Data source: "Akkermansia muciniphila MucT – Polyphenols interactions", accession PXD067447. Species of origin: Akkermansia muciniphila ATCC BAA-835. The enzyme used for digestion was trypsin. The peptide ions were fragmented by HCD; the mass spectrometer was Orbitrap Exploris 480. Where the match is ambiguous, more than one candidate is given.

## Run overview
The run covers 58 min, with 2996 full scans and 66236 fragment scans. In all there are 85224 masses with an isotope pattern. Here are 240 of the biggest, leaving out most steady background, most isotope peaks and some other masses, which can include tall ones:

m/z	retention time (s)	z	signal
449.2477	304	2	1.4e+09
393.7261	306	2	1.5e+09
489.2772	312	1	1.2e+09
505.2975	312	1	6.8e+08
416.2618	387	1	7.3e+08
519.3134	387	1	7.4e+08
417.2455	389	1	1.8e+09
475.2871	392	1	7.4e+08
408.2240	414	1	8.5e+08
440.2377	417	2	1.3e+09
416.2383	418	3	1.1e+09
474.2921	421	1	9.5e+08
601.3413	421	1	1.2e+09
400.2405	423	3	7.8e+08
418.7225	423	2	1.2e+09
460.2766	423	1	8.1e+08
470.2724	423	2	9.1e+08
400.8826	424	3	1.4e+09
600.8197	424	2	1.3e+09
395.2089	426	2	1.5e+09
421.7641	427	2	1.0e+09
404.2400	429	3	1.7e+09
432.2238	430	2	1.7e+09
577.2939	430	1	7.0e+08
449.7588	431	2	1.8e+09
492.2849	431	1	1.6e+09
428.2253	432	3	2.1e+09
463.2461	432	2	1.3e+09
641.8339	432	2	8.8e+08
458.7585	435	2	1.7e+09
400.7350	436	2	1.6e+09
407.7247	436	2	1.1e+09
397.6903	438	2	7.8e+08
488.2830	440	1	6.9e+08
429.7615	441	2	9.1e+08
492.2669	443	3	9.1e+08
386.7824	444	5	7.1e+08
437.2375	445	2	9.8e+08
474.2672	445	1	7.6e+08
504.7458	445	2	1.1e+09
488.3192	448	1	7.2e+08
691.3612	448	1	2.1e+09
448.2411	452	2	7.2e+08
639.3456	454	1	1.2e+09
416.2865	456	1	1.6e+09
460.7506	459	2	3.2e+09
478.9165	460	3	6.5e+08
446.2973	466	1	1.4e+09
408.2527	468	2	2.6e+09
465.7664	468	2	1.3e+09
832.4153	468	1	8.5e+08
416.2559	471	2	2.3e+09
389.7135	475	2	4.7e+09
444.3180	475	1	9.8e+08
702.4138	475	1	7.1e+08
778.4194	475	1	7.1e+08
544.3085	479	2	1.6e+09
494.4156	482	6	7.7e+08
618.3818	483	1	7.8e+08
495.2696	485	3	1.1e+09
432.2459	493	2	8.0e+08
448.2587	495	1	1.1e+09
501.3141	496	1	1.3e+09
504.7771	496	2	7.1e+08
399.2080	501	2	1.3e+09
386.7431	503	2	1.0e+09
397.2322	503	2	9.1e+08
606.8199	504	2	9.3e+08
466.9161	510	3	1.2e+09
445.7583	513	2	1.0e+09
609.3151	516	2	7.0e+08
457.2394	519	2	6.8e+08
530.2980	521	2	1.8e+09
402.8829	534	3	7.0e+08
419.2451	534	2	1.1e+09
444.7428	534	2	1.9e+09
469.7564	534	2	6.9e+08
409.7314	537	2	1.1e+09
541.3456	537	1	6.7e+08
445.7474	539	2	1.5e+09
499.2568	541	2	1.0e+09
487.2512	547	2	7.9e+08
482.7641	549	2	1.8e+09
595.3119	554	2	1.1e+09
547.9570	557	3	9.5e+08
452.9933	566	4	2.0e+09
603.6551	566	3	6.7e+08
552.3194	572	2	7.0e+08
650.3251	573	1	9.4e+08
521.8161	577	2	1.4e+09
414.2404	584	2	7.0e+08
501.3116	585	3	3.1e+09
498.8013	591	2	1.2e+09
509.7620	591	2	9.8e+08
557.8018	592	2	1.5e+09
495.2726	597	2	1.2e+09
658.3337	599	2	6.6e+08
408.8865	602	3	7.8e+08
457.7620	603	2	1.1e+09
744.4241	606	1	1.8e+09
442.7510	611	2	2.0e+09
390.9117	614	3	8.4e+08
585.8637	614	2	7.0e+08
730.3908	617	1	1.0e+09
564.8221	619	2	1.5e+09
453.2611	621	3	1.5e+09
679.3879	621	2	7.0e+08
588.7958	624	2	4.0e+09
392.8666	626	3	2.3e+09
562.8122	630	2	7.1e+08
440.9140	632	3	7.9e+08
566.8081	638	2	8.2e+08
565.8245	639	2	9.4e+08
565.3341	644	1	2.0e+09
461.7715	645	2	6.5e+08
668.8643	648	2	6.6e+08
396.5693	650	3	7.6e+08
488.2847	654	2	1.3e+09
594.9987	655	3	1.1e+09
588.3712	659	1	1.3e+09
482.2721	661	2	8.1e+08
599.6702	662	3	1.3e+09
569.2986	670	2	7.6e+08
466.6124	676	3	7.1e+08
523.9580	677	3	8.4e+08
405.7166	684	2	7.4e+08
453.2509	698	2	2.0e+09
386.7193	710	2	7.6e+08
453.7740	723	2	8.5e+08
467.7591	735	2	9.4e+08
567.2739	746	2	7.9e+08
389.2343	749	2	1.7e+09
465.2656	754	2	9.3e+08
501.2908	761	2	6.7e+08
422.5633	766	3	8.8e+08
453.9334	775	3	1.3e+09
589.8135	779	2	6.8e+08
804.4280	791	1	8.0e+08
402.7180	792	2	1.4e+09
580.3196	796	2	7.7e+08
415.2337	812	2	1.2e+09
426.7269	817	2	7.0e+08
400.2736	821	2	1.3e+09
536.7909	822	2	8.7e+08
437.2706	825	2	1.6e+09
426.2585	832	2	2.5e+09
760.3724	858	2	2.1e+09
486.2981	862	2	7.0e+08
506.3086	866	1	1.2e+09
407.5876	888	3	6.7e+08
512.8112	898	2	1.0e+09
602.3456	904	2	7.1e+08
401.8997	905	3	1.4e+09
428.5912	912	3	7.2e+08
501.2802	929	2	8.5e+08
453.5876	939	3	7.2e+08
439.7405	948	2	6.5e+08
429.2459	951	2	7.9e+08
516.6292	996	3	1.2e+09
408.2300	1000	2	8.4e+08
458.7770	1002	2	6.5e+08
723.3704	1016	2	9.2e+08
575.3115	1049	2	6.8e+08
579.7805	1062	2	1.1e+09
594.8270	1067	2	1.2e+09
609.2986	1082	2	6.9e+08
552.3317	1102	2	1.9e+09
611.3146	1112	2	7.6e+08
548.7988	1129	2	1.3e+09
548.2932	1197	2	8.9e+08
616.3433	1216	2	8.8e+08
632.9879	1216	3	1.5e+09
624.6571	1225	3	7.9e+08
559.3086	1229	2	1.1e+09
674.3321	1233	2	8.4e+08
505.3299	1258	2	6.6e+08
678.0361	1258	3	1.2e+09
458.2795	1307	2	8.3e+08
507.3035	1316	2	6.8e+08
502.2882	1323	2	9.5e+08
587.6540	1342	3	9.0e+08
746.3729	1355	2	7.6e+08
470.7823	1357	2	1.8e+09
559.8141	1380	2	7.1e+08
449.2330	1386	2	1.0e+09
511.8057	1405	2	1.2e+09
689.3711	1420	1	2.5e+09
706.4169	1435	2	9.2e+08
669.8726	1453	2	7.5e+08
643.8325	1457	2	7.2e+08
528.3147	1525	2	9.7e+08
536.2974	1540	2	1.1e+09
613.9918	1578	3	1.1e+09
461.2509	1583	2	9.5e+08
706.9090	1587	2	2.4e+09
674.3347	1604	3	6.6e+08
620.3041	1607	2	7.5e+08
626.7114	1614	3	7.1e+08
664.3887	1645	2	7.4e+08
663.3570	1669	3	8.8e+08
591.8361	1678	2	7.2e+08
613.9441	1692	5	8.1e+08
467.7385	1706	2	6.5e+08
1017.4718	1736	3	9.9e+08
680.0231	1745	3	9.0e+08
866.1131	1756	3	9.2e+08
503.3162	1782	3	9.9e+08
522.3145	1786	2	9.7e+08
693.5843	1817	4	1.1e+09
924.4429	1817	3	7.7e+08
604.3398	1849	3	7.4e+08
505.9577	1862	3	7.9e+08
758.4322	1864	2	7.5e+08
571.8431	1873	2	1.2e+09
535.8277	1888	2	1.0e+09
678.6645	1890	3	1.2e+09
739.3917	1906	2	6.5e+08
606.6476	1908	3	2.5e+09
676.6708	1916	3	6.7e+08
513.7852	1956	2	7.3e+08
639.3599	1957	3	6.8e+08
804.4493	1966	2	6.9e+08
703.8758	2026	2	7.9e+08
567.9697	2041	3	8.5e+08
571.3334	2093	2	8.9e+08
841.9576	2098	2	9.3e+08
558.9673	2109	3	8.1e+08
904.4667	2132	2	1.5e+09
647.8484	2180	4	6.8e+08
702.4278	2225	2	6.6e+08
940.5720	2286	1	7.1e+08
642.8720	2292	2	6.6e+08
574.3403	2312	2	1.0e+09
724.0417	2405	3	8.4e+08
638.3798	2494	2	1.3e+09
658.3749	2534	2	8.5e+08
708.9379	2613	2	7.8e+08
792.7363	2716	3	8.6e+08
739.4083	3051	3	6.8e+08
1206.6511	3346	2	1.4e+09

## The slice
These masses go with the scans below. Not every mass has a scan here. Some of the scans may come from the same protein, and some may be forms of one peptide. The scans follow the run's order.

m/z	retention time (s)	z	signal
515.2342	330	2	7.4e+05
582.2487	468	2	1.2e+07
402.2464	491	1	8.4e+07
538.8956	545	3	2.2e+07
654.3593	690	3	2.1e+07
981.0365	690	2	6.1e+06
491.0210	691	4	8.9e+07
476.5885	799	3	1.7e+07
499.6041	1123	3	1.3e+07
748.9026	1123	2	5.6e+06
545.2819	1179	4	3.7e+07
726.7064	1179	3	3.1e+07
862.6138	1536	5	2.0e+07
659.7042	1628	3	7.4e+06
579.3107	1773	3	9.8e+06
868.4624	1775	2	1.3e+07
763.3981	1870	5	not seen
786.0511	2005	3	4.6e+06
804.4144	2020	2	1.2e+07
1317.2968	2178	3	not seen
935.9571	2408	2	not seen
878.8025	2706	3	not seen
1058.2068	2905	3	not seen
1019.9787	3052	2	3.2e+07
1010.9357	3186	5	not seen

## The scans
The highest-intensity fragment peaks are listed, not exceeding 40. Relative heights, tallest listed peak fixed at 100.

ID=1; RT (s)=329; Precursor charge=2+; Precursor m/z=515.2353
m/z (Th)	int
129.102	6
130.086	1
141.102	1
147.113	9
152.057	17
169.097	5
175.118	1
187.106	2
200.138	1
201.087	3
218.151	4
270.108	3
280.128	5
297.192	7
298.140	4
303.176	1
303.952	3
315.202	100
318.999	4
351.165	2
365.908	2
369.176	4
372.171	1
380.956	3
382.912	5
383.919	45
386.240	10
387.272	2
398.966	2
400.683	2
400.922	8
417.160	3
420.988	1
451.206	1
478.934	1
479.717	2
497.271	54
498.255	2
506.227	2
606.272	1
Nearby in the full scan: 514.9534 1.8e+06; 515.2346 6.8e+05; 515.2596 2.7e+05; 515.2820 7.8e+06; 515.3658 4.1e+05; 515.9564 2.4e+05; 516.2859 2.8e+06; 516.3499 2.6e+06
Assignment: AGTGHEEGSGK, 90%
Source protein: ErfK/YbiS/YcfS/YnhG family protein (Amuc_1696, B2UM70)
Annotated peaks: y1 at 147.11, y6 at 606.27, y7 2+ at 372.17, y8 2+ at 400.68, y9 2+ at 451.21, y10 2+ at 479.72, y1-H2O at 129.10, y1-NH3 at 130.09, y2-NH3 at 187.11, prec-H2O 2+ at 506.23

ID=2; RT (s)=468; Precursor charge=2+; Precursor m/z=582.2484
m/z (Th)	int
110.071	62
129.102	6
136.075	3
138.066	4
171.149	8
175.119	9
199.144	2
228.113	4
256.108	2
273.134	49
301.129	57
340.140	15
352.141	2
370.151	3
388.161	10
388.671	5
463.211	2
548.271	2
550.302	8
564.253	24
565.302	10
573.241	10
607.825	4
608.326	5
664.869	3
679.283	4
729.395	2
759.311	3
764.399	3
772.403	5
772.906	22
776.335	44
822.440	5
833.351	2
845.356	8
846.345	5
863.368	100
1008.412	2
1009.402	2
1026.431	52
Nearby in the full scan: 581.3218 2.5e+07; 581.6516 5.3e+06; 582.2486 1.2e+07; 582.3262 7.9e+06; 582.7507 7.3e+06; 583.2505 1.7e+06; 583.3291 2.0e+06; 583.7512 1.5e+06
Assignment: HYSPDTNC(+71.04)R, 75%
Source protein: site-specific DNA-methyltransferase (adenine-specific) (Amuc_1521, B2ULF5), if the peptide is right
Annotated peaks: y1 at 175.12, y3 at 463.21, y4 at 564.25, y5 at 679.28, y6 at 776.34, y6 2+ at 388.67, y7 at 863.37, y8 at 1026.43, b2 at 301.13, b3 at 388.16, y6-NH3 at 759.31, y7-H2O at 845.36, y7-NH3 at 846.35, y8-H2O at 1008.41, y8-NH3 at 1009.40, b3-H2O at 370.15, a2 at 273.13, prec-H2O 2+ at 573.24, immonium H at 110.07, immonium Y at 136.08

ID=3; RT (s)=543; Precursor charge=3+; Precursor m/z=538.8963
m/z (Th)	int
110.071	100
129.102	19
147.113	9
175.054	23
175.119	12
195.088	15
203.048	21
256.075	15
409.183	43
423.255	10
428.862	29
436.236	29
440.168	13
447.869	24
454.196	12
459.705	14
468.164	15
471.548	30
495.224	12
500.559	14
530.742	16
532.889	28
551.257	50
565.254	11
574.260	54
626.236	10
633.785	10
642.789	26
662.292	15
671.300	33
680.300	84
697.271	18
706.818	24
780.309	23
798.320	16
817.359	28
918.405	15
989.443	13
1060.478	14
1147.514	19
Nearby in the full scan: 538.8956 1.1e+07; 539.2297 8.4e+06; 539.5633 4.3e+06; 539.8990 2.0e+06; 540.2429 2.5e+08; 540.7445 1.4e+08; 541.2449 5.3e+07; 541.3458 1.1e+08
Assignment: none found

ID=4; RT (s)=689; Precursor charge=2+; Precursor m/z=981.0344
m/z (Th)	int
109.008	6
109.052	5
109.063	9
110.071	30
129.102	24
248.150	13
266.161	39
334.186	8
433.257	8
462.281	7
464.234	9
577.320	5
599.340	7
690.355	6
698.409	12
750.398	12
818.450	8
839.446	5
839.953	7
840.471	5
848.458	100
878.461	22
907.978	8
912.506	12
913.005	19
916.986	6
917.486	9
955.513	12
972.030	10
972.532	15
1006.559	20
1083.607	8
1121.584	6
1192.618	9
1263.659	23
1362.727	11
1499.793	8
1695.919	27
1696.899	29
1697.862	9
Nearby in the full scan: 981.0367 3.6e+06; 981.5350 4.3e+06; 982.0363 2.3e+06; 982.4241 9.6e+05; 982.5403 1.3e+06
Assignment: HKPVHVAADKPGFLSTEK, 99%
Source protein: PEGA domain-containing protein (Amuc_1752, B2UML4)
Annotated peaks: y4 at 464.23, y5 at 577.32, y8 at 878.46, y9 at 1006.56, y10 at 1121.58, y11 at 1192.62, y12 at 1263.66, y13 at 1362.73, y14 at 1499.79, y14 2+ at 750.40, y16 at 1695.92, y16 2+ at 848.46, y17 2+ at 912.51, b2 at 266.16, b4 at 462.28, b5 at 599.34, b6 at 698.41, b9 at 955.51, b10 at 1083.61, b17 2+ at 907.98, y1-H2O at 129.10, y16-H2O 2+ at 839.45, y16-NH3 2+ at 839.95, b2-H2O at 248.15, prec-H2O 2+ at 972.03, prec-NH3 2+ at 972.53, PVH internal at 334.19, PVHV internal at 433.26, immonium H at 110.07, y17 2+ isotope at 913.01

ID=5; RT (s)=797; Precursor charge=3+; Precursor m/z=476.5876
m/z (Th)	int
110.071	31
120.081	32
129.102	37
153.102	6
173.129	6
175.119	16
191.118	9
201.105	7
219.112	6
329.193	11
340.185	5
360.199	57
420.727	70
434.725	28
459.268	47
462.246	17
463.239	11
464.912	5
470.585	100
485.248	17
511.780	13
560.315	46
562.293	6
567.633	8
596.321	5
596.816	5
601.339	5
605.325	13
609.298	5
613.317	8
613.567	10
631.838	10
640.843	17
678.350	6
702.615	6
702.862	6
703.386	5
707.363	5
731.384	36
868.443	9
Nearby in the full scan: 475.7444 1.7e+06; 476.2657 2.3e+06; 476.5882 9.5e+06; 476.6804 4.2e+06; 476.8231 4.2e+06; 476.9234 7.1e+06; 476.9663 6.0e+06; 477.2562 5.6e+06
Assignment: FAIREGGHTVGAGR, 75%
Annotated peaks: y1 at 175.12, y4 at 360.20, y5 at 459.27, y6 at 560.32, y12 2+ at 605.33, y13 2+ at 640.84, b2 at 219.11, b7 at 731.38, b8 at 868.44, b8 2+ at 434.73, b9 2+ at 485.25, y7-H2O 2+ at 340.19, y12-H2O 2+ at 596.32, y12-NH3 2+ at 596.82, y13-H2O 2+ at 631.84, b2-H2O at 201.11, a2 at 191.12, a7 at 703.39, prec-H2O 3+ at 470.59, immonium H at 110.07, immonium F at 120.08

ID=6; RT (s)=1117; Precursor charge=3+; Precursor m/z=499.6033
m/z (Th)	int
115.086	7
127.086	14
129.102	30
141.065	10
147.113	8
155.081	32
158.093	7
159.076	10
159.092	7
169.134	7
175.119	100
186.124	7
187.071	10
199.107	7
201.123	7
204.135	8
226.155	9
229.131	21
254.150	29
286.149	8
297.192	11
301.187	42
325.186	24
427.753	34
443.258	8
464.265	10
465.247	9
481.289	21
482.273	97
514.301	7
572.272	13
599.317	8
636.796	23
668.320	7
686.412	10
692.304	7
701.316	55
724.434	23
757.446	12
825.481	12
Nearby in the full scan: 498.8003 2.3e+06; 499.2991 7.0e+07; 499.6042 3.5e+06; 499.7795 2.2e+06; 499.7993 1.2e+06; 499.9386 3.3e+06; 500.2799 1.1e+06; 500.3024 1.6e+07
Assignment: ADIDEKTPLNVPGK, 99%
Source protein: Putative ferredoxin (Amuc_1922, B2UNL9)
Annotated peaks: y1 at 147.11, y2 at 204.14, y3 at 301.19, y5 at 514.30, y7 at 724.43, y8 at 825.48, b2 at 187.07, y1-H2O at 129.10, y2-H2O at 186.12, a2 at 159.08

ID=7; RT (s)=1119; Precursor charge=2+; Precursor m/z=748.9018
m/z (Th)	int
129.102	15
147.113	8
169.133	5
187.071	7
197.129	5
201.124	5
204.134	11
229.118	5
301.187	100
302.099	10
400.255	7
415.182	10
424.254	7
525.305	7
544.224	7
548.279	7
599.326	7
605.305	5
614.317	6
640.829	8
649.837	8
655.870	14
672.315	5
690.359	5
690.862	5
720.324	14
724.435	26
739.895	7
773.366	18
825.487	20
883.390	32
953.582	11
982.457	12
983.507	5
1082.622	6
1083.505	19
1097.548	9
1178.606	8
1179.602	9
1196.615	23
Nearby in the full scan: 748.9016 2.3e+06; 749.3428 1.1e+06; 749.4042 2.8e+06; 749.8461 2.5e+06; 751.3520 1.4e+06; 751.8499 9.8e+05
The same neutral mass as scan 6, in a different charge state and at about the same time. Shared peaks include that scan's b2, y1, y2, y3, y7 and y8.
Assignment: ADIDEKTPLNVPGK, 99%
Source protein: Putative ferredoxin (Amuc_1922, B2UNL9)
Annotated peaks: y1 at 147.11, y2 at 204.13, y3 at 301.19, y4 at 400.26, y7 at 724.44, y8 at 825.49, y9 at 953.58, y10 at 1082.62, y11 2+ at 599.33, y12 2+ at 655.87, b2 at 187.07, b4 at 415.18, b5 at 544.22, b6 at 672.32, b7 at 773.37, b9 at 983.51, b10 at 1097.55, b11 at 1196.62, y1-H2O at 129.10, b11-H2O at 1178.61, prec-H2O 2+ at 739.90, VP-CO internal at 169.13, VP internal at 197.13, DI-CO internal at 201.12, DI internal at 229.12, PLNV internal at 424.25, b11-H2O isotope at 1179.60
Apparently also in the isolation window: GEDITVYGDGSQTR/2 at m/z 749.35, with b3 at 302.10, y5 at 548.28, y7 at 720.32, y8 at 883.39, y9 at 982.46, y10 at 1083.51

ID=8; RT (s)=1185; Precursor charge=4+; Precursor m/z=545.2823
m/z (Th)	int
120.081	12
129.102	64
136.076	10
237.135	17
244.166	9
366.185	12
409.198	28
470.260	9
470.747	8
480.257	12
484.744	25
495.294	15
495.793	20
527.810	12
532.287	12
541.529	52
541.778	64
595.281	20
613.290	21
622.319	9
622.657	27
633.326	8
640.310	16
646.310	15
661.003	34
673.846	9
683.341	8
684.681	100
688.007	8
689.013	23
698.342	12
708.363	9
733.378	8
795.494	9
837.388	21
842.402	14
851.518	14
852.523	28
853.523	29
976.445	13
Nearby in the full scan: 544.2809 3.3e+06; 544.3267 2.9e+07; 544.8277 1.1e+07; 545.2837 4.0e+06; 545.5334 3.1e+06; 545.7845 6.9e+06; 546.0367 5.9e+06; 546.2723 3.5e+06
Assignment: IKEENADKEGIDKLDTGFR, 90%
Source protein: site-specific DNA-methyltransferase (adenine-specific) (Amuc_1521, B2ULF5)
Annotated peaks: y4 at 480.26, y5 at 595.28, y6 at 708.36, y17 3+ at 646.31, y18 3+ at 689.01, immonium F at 120.08

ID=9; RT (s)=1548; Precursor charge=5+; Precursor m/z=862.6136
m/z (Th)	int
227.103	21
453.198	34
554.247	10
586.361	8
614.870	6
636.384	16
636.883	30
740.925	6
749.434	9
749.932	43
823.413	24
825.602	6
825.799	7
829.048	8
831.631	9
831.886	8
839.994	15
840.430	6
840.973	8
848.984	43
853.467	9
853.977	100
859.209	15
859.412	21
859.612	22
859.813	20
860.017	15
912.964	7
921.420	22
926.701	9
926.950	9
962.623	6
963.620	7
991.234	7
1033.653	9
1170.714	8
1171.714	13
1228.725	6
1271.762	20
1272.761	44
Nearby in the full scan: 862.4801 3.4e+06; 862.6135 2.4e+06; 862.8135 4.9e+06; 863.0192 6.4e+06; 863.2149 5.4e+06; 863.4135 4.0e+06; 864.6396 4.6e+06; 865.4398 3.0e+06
Assignment: no peptide assigned

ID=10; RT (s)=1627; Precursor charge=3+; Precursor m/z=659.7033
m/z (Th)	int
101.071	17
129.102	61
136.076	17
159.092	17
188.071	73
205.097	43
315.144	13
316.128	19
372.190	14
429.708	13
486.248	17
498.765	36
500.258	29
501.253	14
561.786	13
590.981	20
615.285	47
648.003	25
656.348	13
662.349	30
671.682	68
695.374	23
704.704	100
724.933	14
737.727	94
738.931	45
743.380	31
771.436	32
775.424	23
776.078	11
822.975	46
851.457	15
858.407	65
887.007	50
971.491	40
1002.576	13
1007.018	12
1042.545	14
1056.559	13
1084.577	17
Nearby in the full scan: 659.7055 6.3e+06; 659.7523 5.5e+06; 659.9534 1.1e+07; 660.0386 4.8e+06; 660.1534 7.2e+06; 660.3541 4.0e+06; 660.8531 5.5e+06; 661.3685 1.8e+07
Assignment: LKKADSGAPPLRELPAQW, 90%
Source protein: PEGA domain-containing protein (Amuc_1752, B2UML4)
Annotated peaks: y1 at 205.10, y6 at 743.38, b8 at 771.44, b14 2+ at 738.93, b16 2+ at 822.98, b17 2+ at 887.01, y2-H2O at 315.14, y2-NH3 at 316.13, b9-NH3 at 851.46, immonium Q at 101.07, immonium W at 159.09

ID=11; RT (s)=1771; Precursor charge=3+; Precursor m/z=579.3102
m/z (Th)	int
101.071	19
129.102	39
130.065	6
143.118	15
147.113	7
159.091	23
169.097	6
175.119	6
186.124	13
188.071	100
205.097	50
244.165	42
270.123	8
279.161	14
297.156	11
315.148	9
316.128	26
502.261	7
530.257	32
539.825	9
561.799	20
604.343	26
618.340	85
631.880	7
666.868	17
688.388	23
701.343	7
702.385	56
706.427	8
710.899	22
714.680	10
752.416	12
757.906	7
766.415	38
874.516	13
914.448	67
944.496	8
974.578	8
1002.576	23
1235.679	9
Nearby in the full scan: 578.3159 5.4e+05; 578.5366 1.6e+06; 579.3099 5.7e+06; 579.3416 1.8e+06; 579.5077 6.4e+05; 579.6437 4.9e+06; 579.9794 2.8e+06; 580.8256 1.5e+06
Relative to scan 10, the neutral mass is about 241.18 Da lighter. Recurring here: scan 10's y1. Shifted by that mass, divided by the ion's charge: that scan's b8 to 530.26 (b6 here), b14 2+ to 618.34 (b12 2+ here), b16 2+ to 702.39 (b14 2+ here), b17 2+ to 766.42 (b15 2+ here).
Assignment: KADSGAPPLRELPAQW, 90%
Source protein: PEGA domain-containing protein (Amuc_1752, B2UML4)
Annotated peaks: y1 at 205.10, b6 at 530.26, b11 2+ at 561.80, b12 at 1235.68, b12 2+ at 618.34, b13 2+ at 666.87, b14 2+ at 702.39, b15 2+ at 766.42, y2-H2O at 315.15, y2-NH3 at 316.13, b3-H2O at 297.16, b15-NH3 2+ at 757.91, a6 at 502.26, AP internal at 169.10, PPLREL internal at 706.43, immonium Q at 101.07, immonium W at 159.09

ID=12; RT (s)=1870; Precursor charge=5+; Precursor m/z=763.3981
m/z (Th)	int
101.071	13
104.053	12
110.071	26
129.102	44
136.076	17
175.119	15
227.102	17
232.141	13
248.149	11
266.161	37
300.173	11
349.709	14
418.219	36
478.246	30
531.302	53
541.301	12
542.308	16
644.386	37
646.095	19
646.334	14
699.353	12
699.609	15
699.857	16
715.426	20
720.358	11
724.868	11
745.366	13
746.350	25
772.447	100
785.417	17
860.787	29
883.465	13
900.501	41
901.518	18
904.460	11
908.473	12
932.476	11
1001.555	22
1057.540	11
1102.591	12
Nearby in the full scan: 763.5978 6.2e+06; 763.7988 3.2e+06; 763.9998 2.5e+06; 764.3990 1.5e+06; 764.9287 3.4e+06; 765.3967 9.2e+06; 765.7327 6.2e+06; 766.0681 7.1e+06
Assignment: HKPVHVAADKPGFLSTEKTFYPEMTTQGAILWGR, 90%
Source protein: PEGA domain-containing protein (Amuc_1752, B2UML4)
Annotated peaks: y1 at 175.12, y2 at 232.14, y3 at 418.22, y4 at 531.30, y5 at 644.39, y6 at 715.43, y7 at 772.45, y8 at 900.50, y9 at 1001.56, y10 at 1102.59, b2 at 266.16, b5 2+ at 300.17, b6 2+ at 349.71, b10 2+ at 542.31, b21 3+ at 785.42, b23 3+ at 860.79, b24 3+ at 904.46, b2-H2O at 248.15, PE internal at 227.10, immonium Q at 101.07, immonium M at 104.05, immonium H at 110.07, immonium Y at 136.08

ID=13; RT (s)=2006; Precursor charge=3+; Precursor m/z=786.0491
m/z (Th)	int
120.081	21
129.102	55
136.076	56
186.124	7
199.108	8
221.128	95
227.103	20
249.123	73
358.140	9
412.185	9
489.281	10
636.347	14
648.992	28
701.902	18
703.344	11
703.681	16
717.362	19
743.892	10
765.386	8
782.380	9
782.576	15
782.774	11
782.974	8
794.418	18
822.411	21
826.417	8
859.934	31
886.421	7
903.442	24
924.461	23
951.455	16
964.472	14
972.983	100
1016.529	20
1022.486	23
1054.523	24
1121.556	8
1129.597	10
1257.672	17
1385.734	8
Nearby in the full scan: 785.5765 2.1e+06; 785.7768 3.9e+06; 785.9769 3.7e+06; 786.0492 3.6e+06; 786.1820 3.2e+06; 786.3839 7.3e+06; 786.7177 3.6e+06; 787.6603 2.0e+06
Assignment: TFYPEMTTQGAILWGRNNEK, 99%
Source protein: PEGA domain-containing protein (Amuc_1752, B2UML4)
Annotated peaks: y6 at 717.36, y7 at 903.44, y8 at 1016.53, y9 at 1129.60, y11 at 1257.67, y12 at 1385.73, y13 2+ at 743.89, y14 2+ at 794.42, y15 2+ at 859.93, y16 2+ at 924.46, y17 2+ at 972.98, y17 3+ at 648.99, y18 2+ at 1054.52, y18 3+ at 703.34, b2 at 249.12, b3 at 412.19, y1-H2O at 129.10, y7-NH3 at 886.42, y17-NH3 2+ at 964.47, a2 at 221.13, PE-CO internal at 199.11, PE internal at 227.10, PEM internal at 358.14, immonium F at 120.08, immonium Y at 136.08, y18 3+ isotope at 703.68

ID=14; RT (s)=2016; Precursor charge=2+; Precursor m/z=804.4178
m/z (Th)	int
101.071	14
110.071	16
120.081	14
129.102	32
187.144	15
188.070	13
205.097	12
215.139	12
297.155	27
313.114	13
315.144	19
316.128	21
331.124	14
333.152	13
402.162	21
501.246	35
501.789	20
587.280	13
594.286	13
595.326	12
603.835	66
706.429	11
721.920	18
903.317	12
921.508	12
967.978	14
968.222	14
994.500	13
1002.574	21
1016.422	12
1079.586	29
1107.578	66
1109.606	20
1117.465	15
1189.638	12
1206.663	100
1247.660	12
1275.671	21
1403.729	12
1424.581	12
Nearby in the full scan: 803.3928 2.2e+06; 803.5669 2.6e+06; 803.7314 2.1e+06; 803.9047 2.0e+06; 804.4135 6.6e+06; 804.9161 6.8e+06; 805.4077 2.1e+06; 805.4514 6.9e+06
Against scan 11, the neutral mass is about 128.09 Da lighter. Shared peaks include scan 11's y1. Moved by the same mass: scan 11's b6 to 402.16 (b5 here), b12 to 1107.58 (b11 here).
Assignment: ADSGAPPLRELPAQW, 90%
Source protein: PEGA domain-containing protein (Amuc_1752, B2UML4)
Annotated peaks: y1 at 205.10, y2 at 333.15, y4 at 501.25, y9 at 1109.61, y10 at 1206.66, y10 2+ at 603.84, b4 at 331.12, b5 at 402.16, b10 at 994.50, b11 at 1107.58, b13 at 1275.67, b14 at 1403.73, y2-H2O at 315.14, y2-NH3 at 316.13, y10-NH3 at 1189.64, y10-NH3 2+ at 595.33, b4-H2O at 313.11, a11 at 1079.59, PAQ internal at 297.16, PPLREL internal at 706.43, immonium Q at 101.07

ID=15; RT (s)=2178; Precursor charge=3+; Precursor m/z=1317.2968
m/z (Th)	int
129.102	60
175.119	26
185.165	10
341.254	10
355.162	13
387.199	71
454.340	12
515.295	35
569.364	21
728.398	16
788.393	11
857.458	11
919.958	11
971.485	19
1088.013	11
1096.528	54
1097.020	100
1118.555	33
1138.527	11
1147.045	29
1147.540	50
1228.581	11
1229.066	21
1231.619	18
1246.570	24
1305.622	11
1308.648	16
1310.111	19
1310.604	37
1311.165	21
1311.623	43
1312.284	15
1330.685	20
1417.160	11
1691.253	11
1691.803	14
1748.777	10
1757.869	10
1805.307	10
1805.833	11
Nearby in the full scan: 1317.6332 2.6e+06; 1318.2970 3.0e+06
Assignment: VLKLDSSNMENVYYTPQ(+0.98)EFDEQSLFNENVKPDR, 30% / VLKLDSSNMENVYYTPQEFDEQ(+0.98)SLFNENVKPDR, 25% / VLKLDSSNMENVYYTPQEFDEQSLFNENVKPDR picked at isotope +1, 20%
Source protein: site-specific DNA-methyltransferase (adenine-specific) (Amuc_1521, B2ULF5), if the peptide is right
Annotated peaks for the leading candidate: y1 at 175.12, y3 at 387.20, y4 at 515.30, y6 at 728.40, y8 at 971.49, y9 at 1118.56, y13 2+ at 788.39, y18 2+ at 1097.02, y19 2+ at 1147.54, y20 2+ at 1229.07, y21 2+ at 1310.60, y23 2+ at 1417.16, y28 2+ at 1691.25, y29 2+ at 1748.78, y30 2+ at 1805.31, y31 3+ at 1246.57, b3 at 341.25, b4 at 454.34, b5 at 569.36, b8 at 857.46, b11 at 1231.62, b12 at 1330.69, b15 at 1757.87, y18-H2O 2+ at 1088.01, y19-H2O 2+ at 1138.53, a2 at 185.17, prec-NH3 3+ at 1311.62

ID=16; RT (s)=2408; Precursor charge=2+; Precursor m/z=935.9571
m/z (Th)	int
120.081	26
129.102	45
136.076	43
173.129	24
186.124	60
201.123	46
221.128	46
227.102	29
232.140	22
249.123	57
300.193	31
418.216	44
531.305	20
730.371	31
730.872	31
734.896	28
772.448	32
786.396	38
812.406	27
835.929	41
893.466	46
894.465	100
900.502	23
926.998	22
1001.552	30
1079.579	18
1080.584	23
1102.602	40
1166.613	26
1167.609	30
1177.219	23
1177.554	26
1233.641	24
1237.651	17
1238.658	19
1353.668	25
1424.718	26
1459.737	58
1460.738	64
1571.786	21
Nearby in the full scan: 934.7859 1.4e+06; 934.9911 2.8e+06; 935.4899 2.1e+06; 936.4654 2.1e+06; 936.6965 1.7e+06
Against scan 13, the neutral mass is about 485.23 Da lighter. Recurring here: that scan's b2. Shifted by that mass: scan 13's y6 to 232.14 (y2 here), y7 to 418.22 (y3 here), y8 to 531.31 (y4 here), y11 to 772.45 (y7 here), y12 to 900.50 (y8 here).
Assignment: TFYPEMTTQGAILWGR, 90%
Source protein: PEGA domain-containing protein (Amuc_1752, B2UML4)
Annotated peaks: y2 at 232.14, y3 at 418.22, y4 at 531.31, y7 at 772.45, y8 at 900.50, y9 at 1001.55, y10 at 1102.60, y11 at 1233.64, y13 at 1459.74, y13 2+ at 730.37, b2 at 249.12, a2 at 221.13, immonium F at 120.08, immonium Y at 136.08, y13 2+ isotope at 730.87, y13 isotope at 1460.74

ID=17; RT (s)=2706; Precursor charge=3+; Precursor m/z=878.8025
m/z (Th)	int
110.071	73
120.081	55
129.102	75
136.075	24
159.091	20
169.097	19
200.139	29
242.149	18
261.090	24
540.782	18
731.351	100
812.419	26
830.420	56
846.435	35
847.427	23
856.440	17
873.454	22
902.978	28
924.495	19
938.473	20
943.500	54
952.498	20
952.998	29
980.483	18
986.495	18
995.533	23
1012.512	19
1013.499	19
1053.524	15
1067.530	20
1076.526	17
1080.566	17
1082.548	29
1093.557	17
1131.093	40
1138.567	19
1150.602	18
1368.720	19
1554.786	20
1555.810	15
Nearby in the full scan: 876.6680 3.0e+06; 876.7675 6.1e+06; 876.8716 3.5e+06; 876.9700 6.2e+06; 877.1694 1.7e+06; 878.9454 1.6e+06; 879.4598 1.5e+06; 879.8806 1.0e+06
Assignment: unidentified

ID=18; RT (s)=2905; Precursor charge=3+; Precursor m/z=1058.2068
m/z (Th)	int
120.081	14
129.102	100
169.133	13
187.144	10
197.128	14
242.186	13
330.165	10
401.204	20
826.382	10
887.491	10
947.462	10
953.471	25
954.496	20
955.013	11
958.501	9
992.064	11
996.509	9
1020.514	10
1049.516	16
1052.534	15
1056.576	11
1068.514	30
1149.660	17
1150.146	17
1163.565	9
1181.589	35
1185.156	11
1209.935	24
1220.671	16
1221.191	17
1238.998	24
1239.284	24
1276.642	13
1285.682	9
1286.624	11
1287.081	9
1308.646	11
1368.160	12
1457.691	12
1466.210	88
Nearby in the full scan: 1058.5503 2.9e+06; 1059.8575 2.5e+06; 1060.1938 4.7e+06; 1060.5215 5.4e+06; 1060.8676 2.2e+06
Assignment: LKPVYFVMRDASAANDNVIDNFEQIFR, 90%
Source protein: site-specific DNA-methyltransferase (adenine-specific) (Amuc_1521, B2ULF5)
Annotated peaks: y7 at 953.47, y8 at 1068.51, y9 at 1181.59, y20 2+ at 1163.57, y22 2+ at 1286.62, y23 2+ at 1368.16, y25 2+ at 1466.21, y26 3+ at 1020.51, b2 at 242.19, b18 2+ at 996.51, y25-NH3 2+ at 1457.69, prec-NH3 3+ at 1052.53, immonium F at 120.08

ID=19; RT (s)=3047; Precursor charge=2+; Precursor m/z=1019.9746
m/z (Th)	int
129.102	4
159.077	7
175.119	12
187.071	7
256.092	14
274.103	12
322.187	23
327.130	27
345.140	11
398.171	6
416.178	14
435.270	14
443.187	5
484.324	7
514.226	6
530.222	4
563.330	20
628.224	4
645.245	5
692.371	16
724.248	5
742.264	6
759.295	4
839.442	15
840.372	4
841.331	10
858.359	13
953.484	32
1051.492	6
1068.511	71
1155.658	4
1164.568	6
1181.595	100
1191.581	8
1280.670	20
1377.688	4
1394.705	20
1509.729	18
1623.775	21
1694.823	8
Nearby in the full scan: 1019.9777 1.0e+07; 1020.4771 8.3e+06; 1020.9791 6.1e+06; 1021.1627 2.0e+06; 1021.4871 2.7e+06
Against scan 18, this peptide measures about 1133.66 Da lighter. Shared peaks include scan 18's y7, y8 and y9.
Assignment: DASAANDNVIDNFEQIFR, 99%
Source protein: site-specific DNA-methyltransferase (adenine-specific) (Amuc_1521, B2ULF5)
Annotated peaks: y1 at 175.12, y2 at 322.19, y3 at 435.27, y4 at 563.33, y5 at 692.37, y6 at 839.44, y7 at 953.48, y8 at 1068.51, y9 at 1181.60, y10 at 1280.67, y11 at 1394.71, y12 at 1509.73, y13 at 1623.78, y14 at 1694.82, b2 at 187.07, b3 at 274.10, b4 at 345.14, b5 at 416.18, b6 at 530.22, b7 at 645.25, b8 at 759.30, b9 at 858.36, y8-NH3 at 1051.49, y9-NH3 at 1164.57, y11-NH3 at 1377.69, b3-H2O at 256.09, b4-H2O at 327.13, b5-H2O at 398.17, b7-NH3 at 628.22, b8-NH3 at 742.26, b9-NH3 at 841.33, a2 at 159.08, NDNV internal at 443.19

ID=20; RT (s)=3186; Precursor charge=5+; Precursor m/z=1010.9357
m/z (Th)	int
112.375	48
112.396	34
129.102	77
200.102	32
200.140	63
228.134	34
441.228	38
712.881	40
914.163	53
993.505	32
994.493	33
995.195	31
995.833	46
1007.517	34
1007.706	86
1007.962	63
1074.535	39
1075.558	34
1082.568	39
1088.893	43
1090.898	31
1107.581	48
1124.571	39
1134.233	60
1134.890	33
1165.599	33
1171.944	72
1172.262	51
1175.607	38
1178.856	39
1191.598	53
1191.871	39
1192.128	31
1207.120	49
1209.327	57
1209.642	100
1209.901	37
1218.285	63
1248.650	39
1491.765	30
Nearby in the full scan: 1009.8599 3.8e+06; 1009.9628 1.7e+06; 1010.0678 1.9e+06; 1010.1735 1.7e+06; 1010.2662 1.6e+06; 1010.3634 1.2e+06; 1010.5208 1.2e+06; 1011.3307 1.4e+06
Assignment: unassigned

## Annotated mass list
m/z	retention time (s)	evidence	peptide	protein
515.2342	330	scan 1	AGTGHEEGSGK	ErfK/YbiS/YcfS/YnhG family protein (B2UM70)
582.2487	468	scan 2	HYSPDTNC(+71.04)R (uncertain)	site-specific DNA-methyltransferase (adenine-specific) (B2ULF5), if the peptide is right
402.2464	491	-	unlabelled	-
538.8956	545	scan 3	unlabelled	-
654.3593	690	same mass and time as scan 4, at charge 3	HKPVHVAADKPGFLSTEK	PEGA domain-containing protein (B2UML4)
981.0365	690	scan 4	HKPVHVAADKPGFLSTEK	PEGA domain-containing protein (B2UML4)
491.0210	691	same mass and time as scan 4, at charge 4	HKPVHVAADKPGFLSTEK	PEGA domain-containing protein (B2UML4)
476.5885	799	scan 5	FAIREGGHTVGAGR (uncertain)	-
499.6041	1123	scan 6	ADIDEKTPLNVPGK	Putative ferredoxin (B2UNL9)
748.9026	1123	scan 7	ADIDEKTPLNVPGK	Putative ferredoxin (B2UNL9)
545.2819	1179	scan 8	IKEENADKEGIDKLDTGFR	site-specific DNA-methyltransferase (adenine-specific) (B2ULF5)
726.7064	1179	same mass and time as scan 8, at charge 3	IKEENADKEGIDKLDTGFR	site-specific DNA-methyltransferase (adenine-specific) (B2ULF5)
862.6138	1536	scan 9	unlabelled	-
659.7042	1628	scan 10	LKKADSGAPPLRELPAQW	PEGA domain-containing protein (B2UML4)
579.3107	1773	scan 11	KADSGAPPLRELPAQW	PEGA domain-containing protein (B2UML4)
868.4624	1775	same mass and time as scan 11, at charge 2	KADSGAPPLRELPAQW	PEGA domain-containing protein (B2UML4)
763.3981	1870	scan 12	HKPVHVAADKPGFLSTEKTFYPEMTTQGAILWGR	PEGA domain-containing protein (B2UML4)
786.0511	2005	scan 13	TFYPEMTTQGAILWGRNNEK	PEGA domain-containing protein (B2UML4)
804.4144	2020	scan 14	ADSGAPPLRELPAQW	PEGA domain-containing protein (B2UML4)
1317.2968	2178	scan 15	VLKLDSSNMENVYYTPQ(+0.98)EFDEQSLFNENVKPDR (only a guess)	site-specific DNA-methyltransferase (adenine-specific) (B2ULF5), if the peptide is right
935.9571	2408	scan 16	TFYPEMTTQGAILWGR	PEGA domain-containing protein (B2UML4)
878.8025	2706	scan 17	unlabelled	-
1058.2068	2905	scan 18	LKPVYFVMRDASAANDNVIDNFEQIFR	site-specific DNA-methyltransferase (adenine-specific) (B2ULF5)
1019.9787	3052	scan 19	DASAANDNVIDNFEQIFR	site-specific DNA-methyltransferase (adenine-specific) (B2ULF5)
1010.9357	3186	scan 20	unlabelled	-

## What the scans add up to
- Scans 4, 10, 11, 12, 13, 14 and 16: 7 peptides of PEGA domain-containing protein (Amuc_1752, B2UML4). These scans cover residues 59-96 and 109-126 of its 126 residues.
- Scans 8, 18 and 19: 3 peptides of site-specific DNA-methyltransferase (adenine-specific) (Amuc_1521, B2ULF5). These scans cover residues 486-504 and 595-621 of its 632 residues. Scans 2 and 15 may belong here too.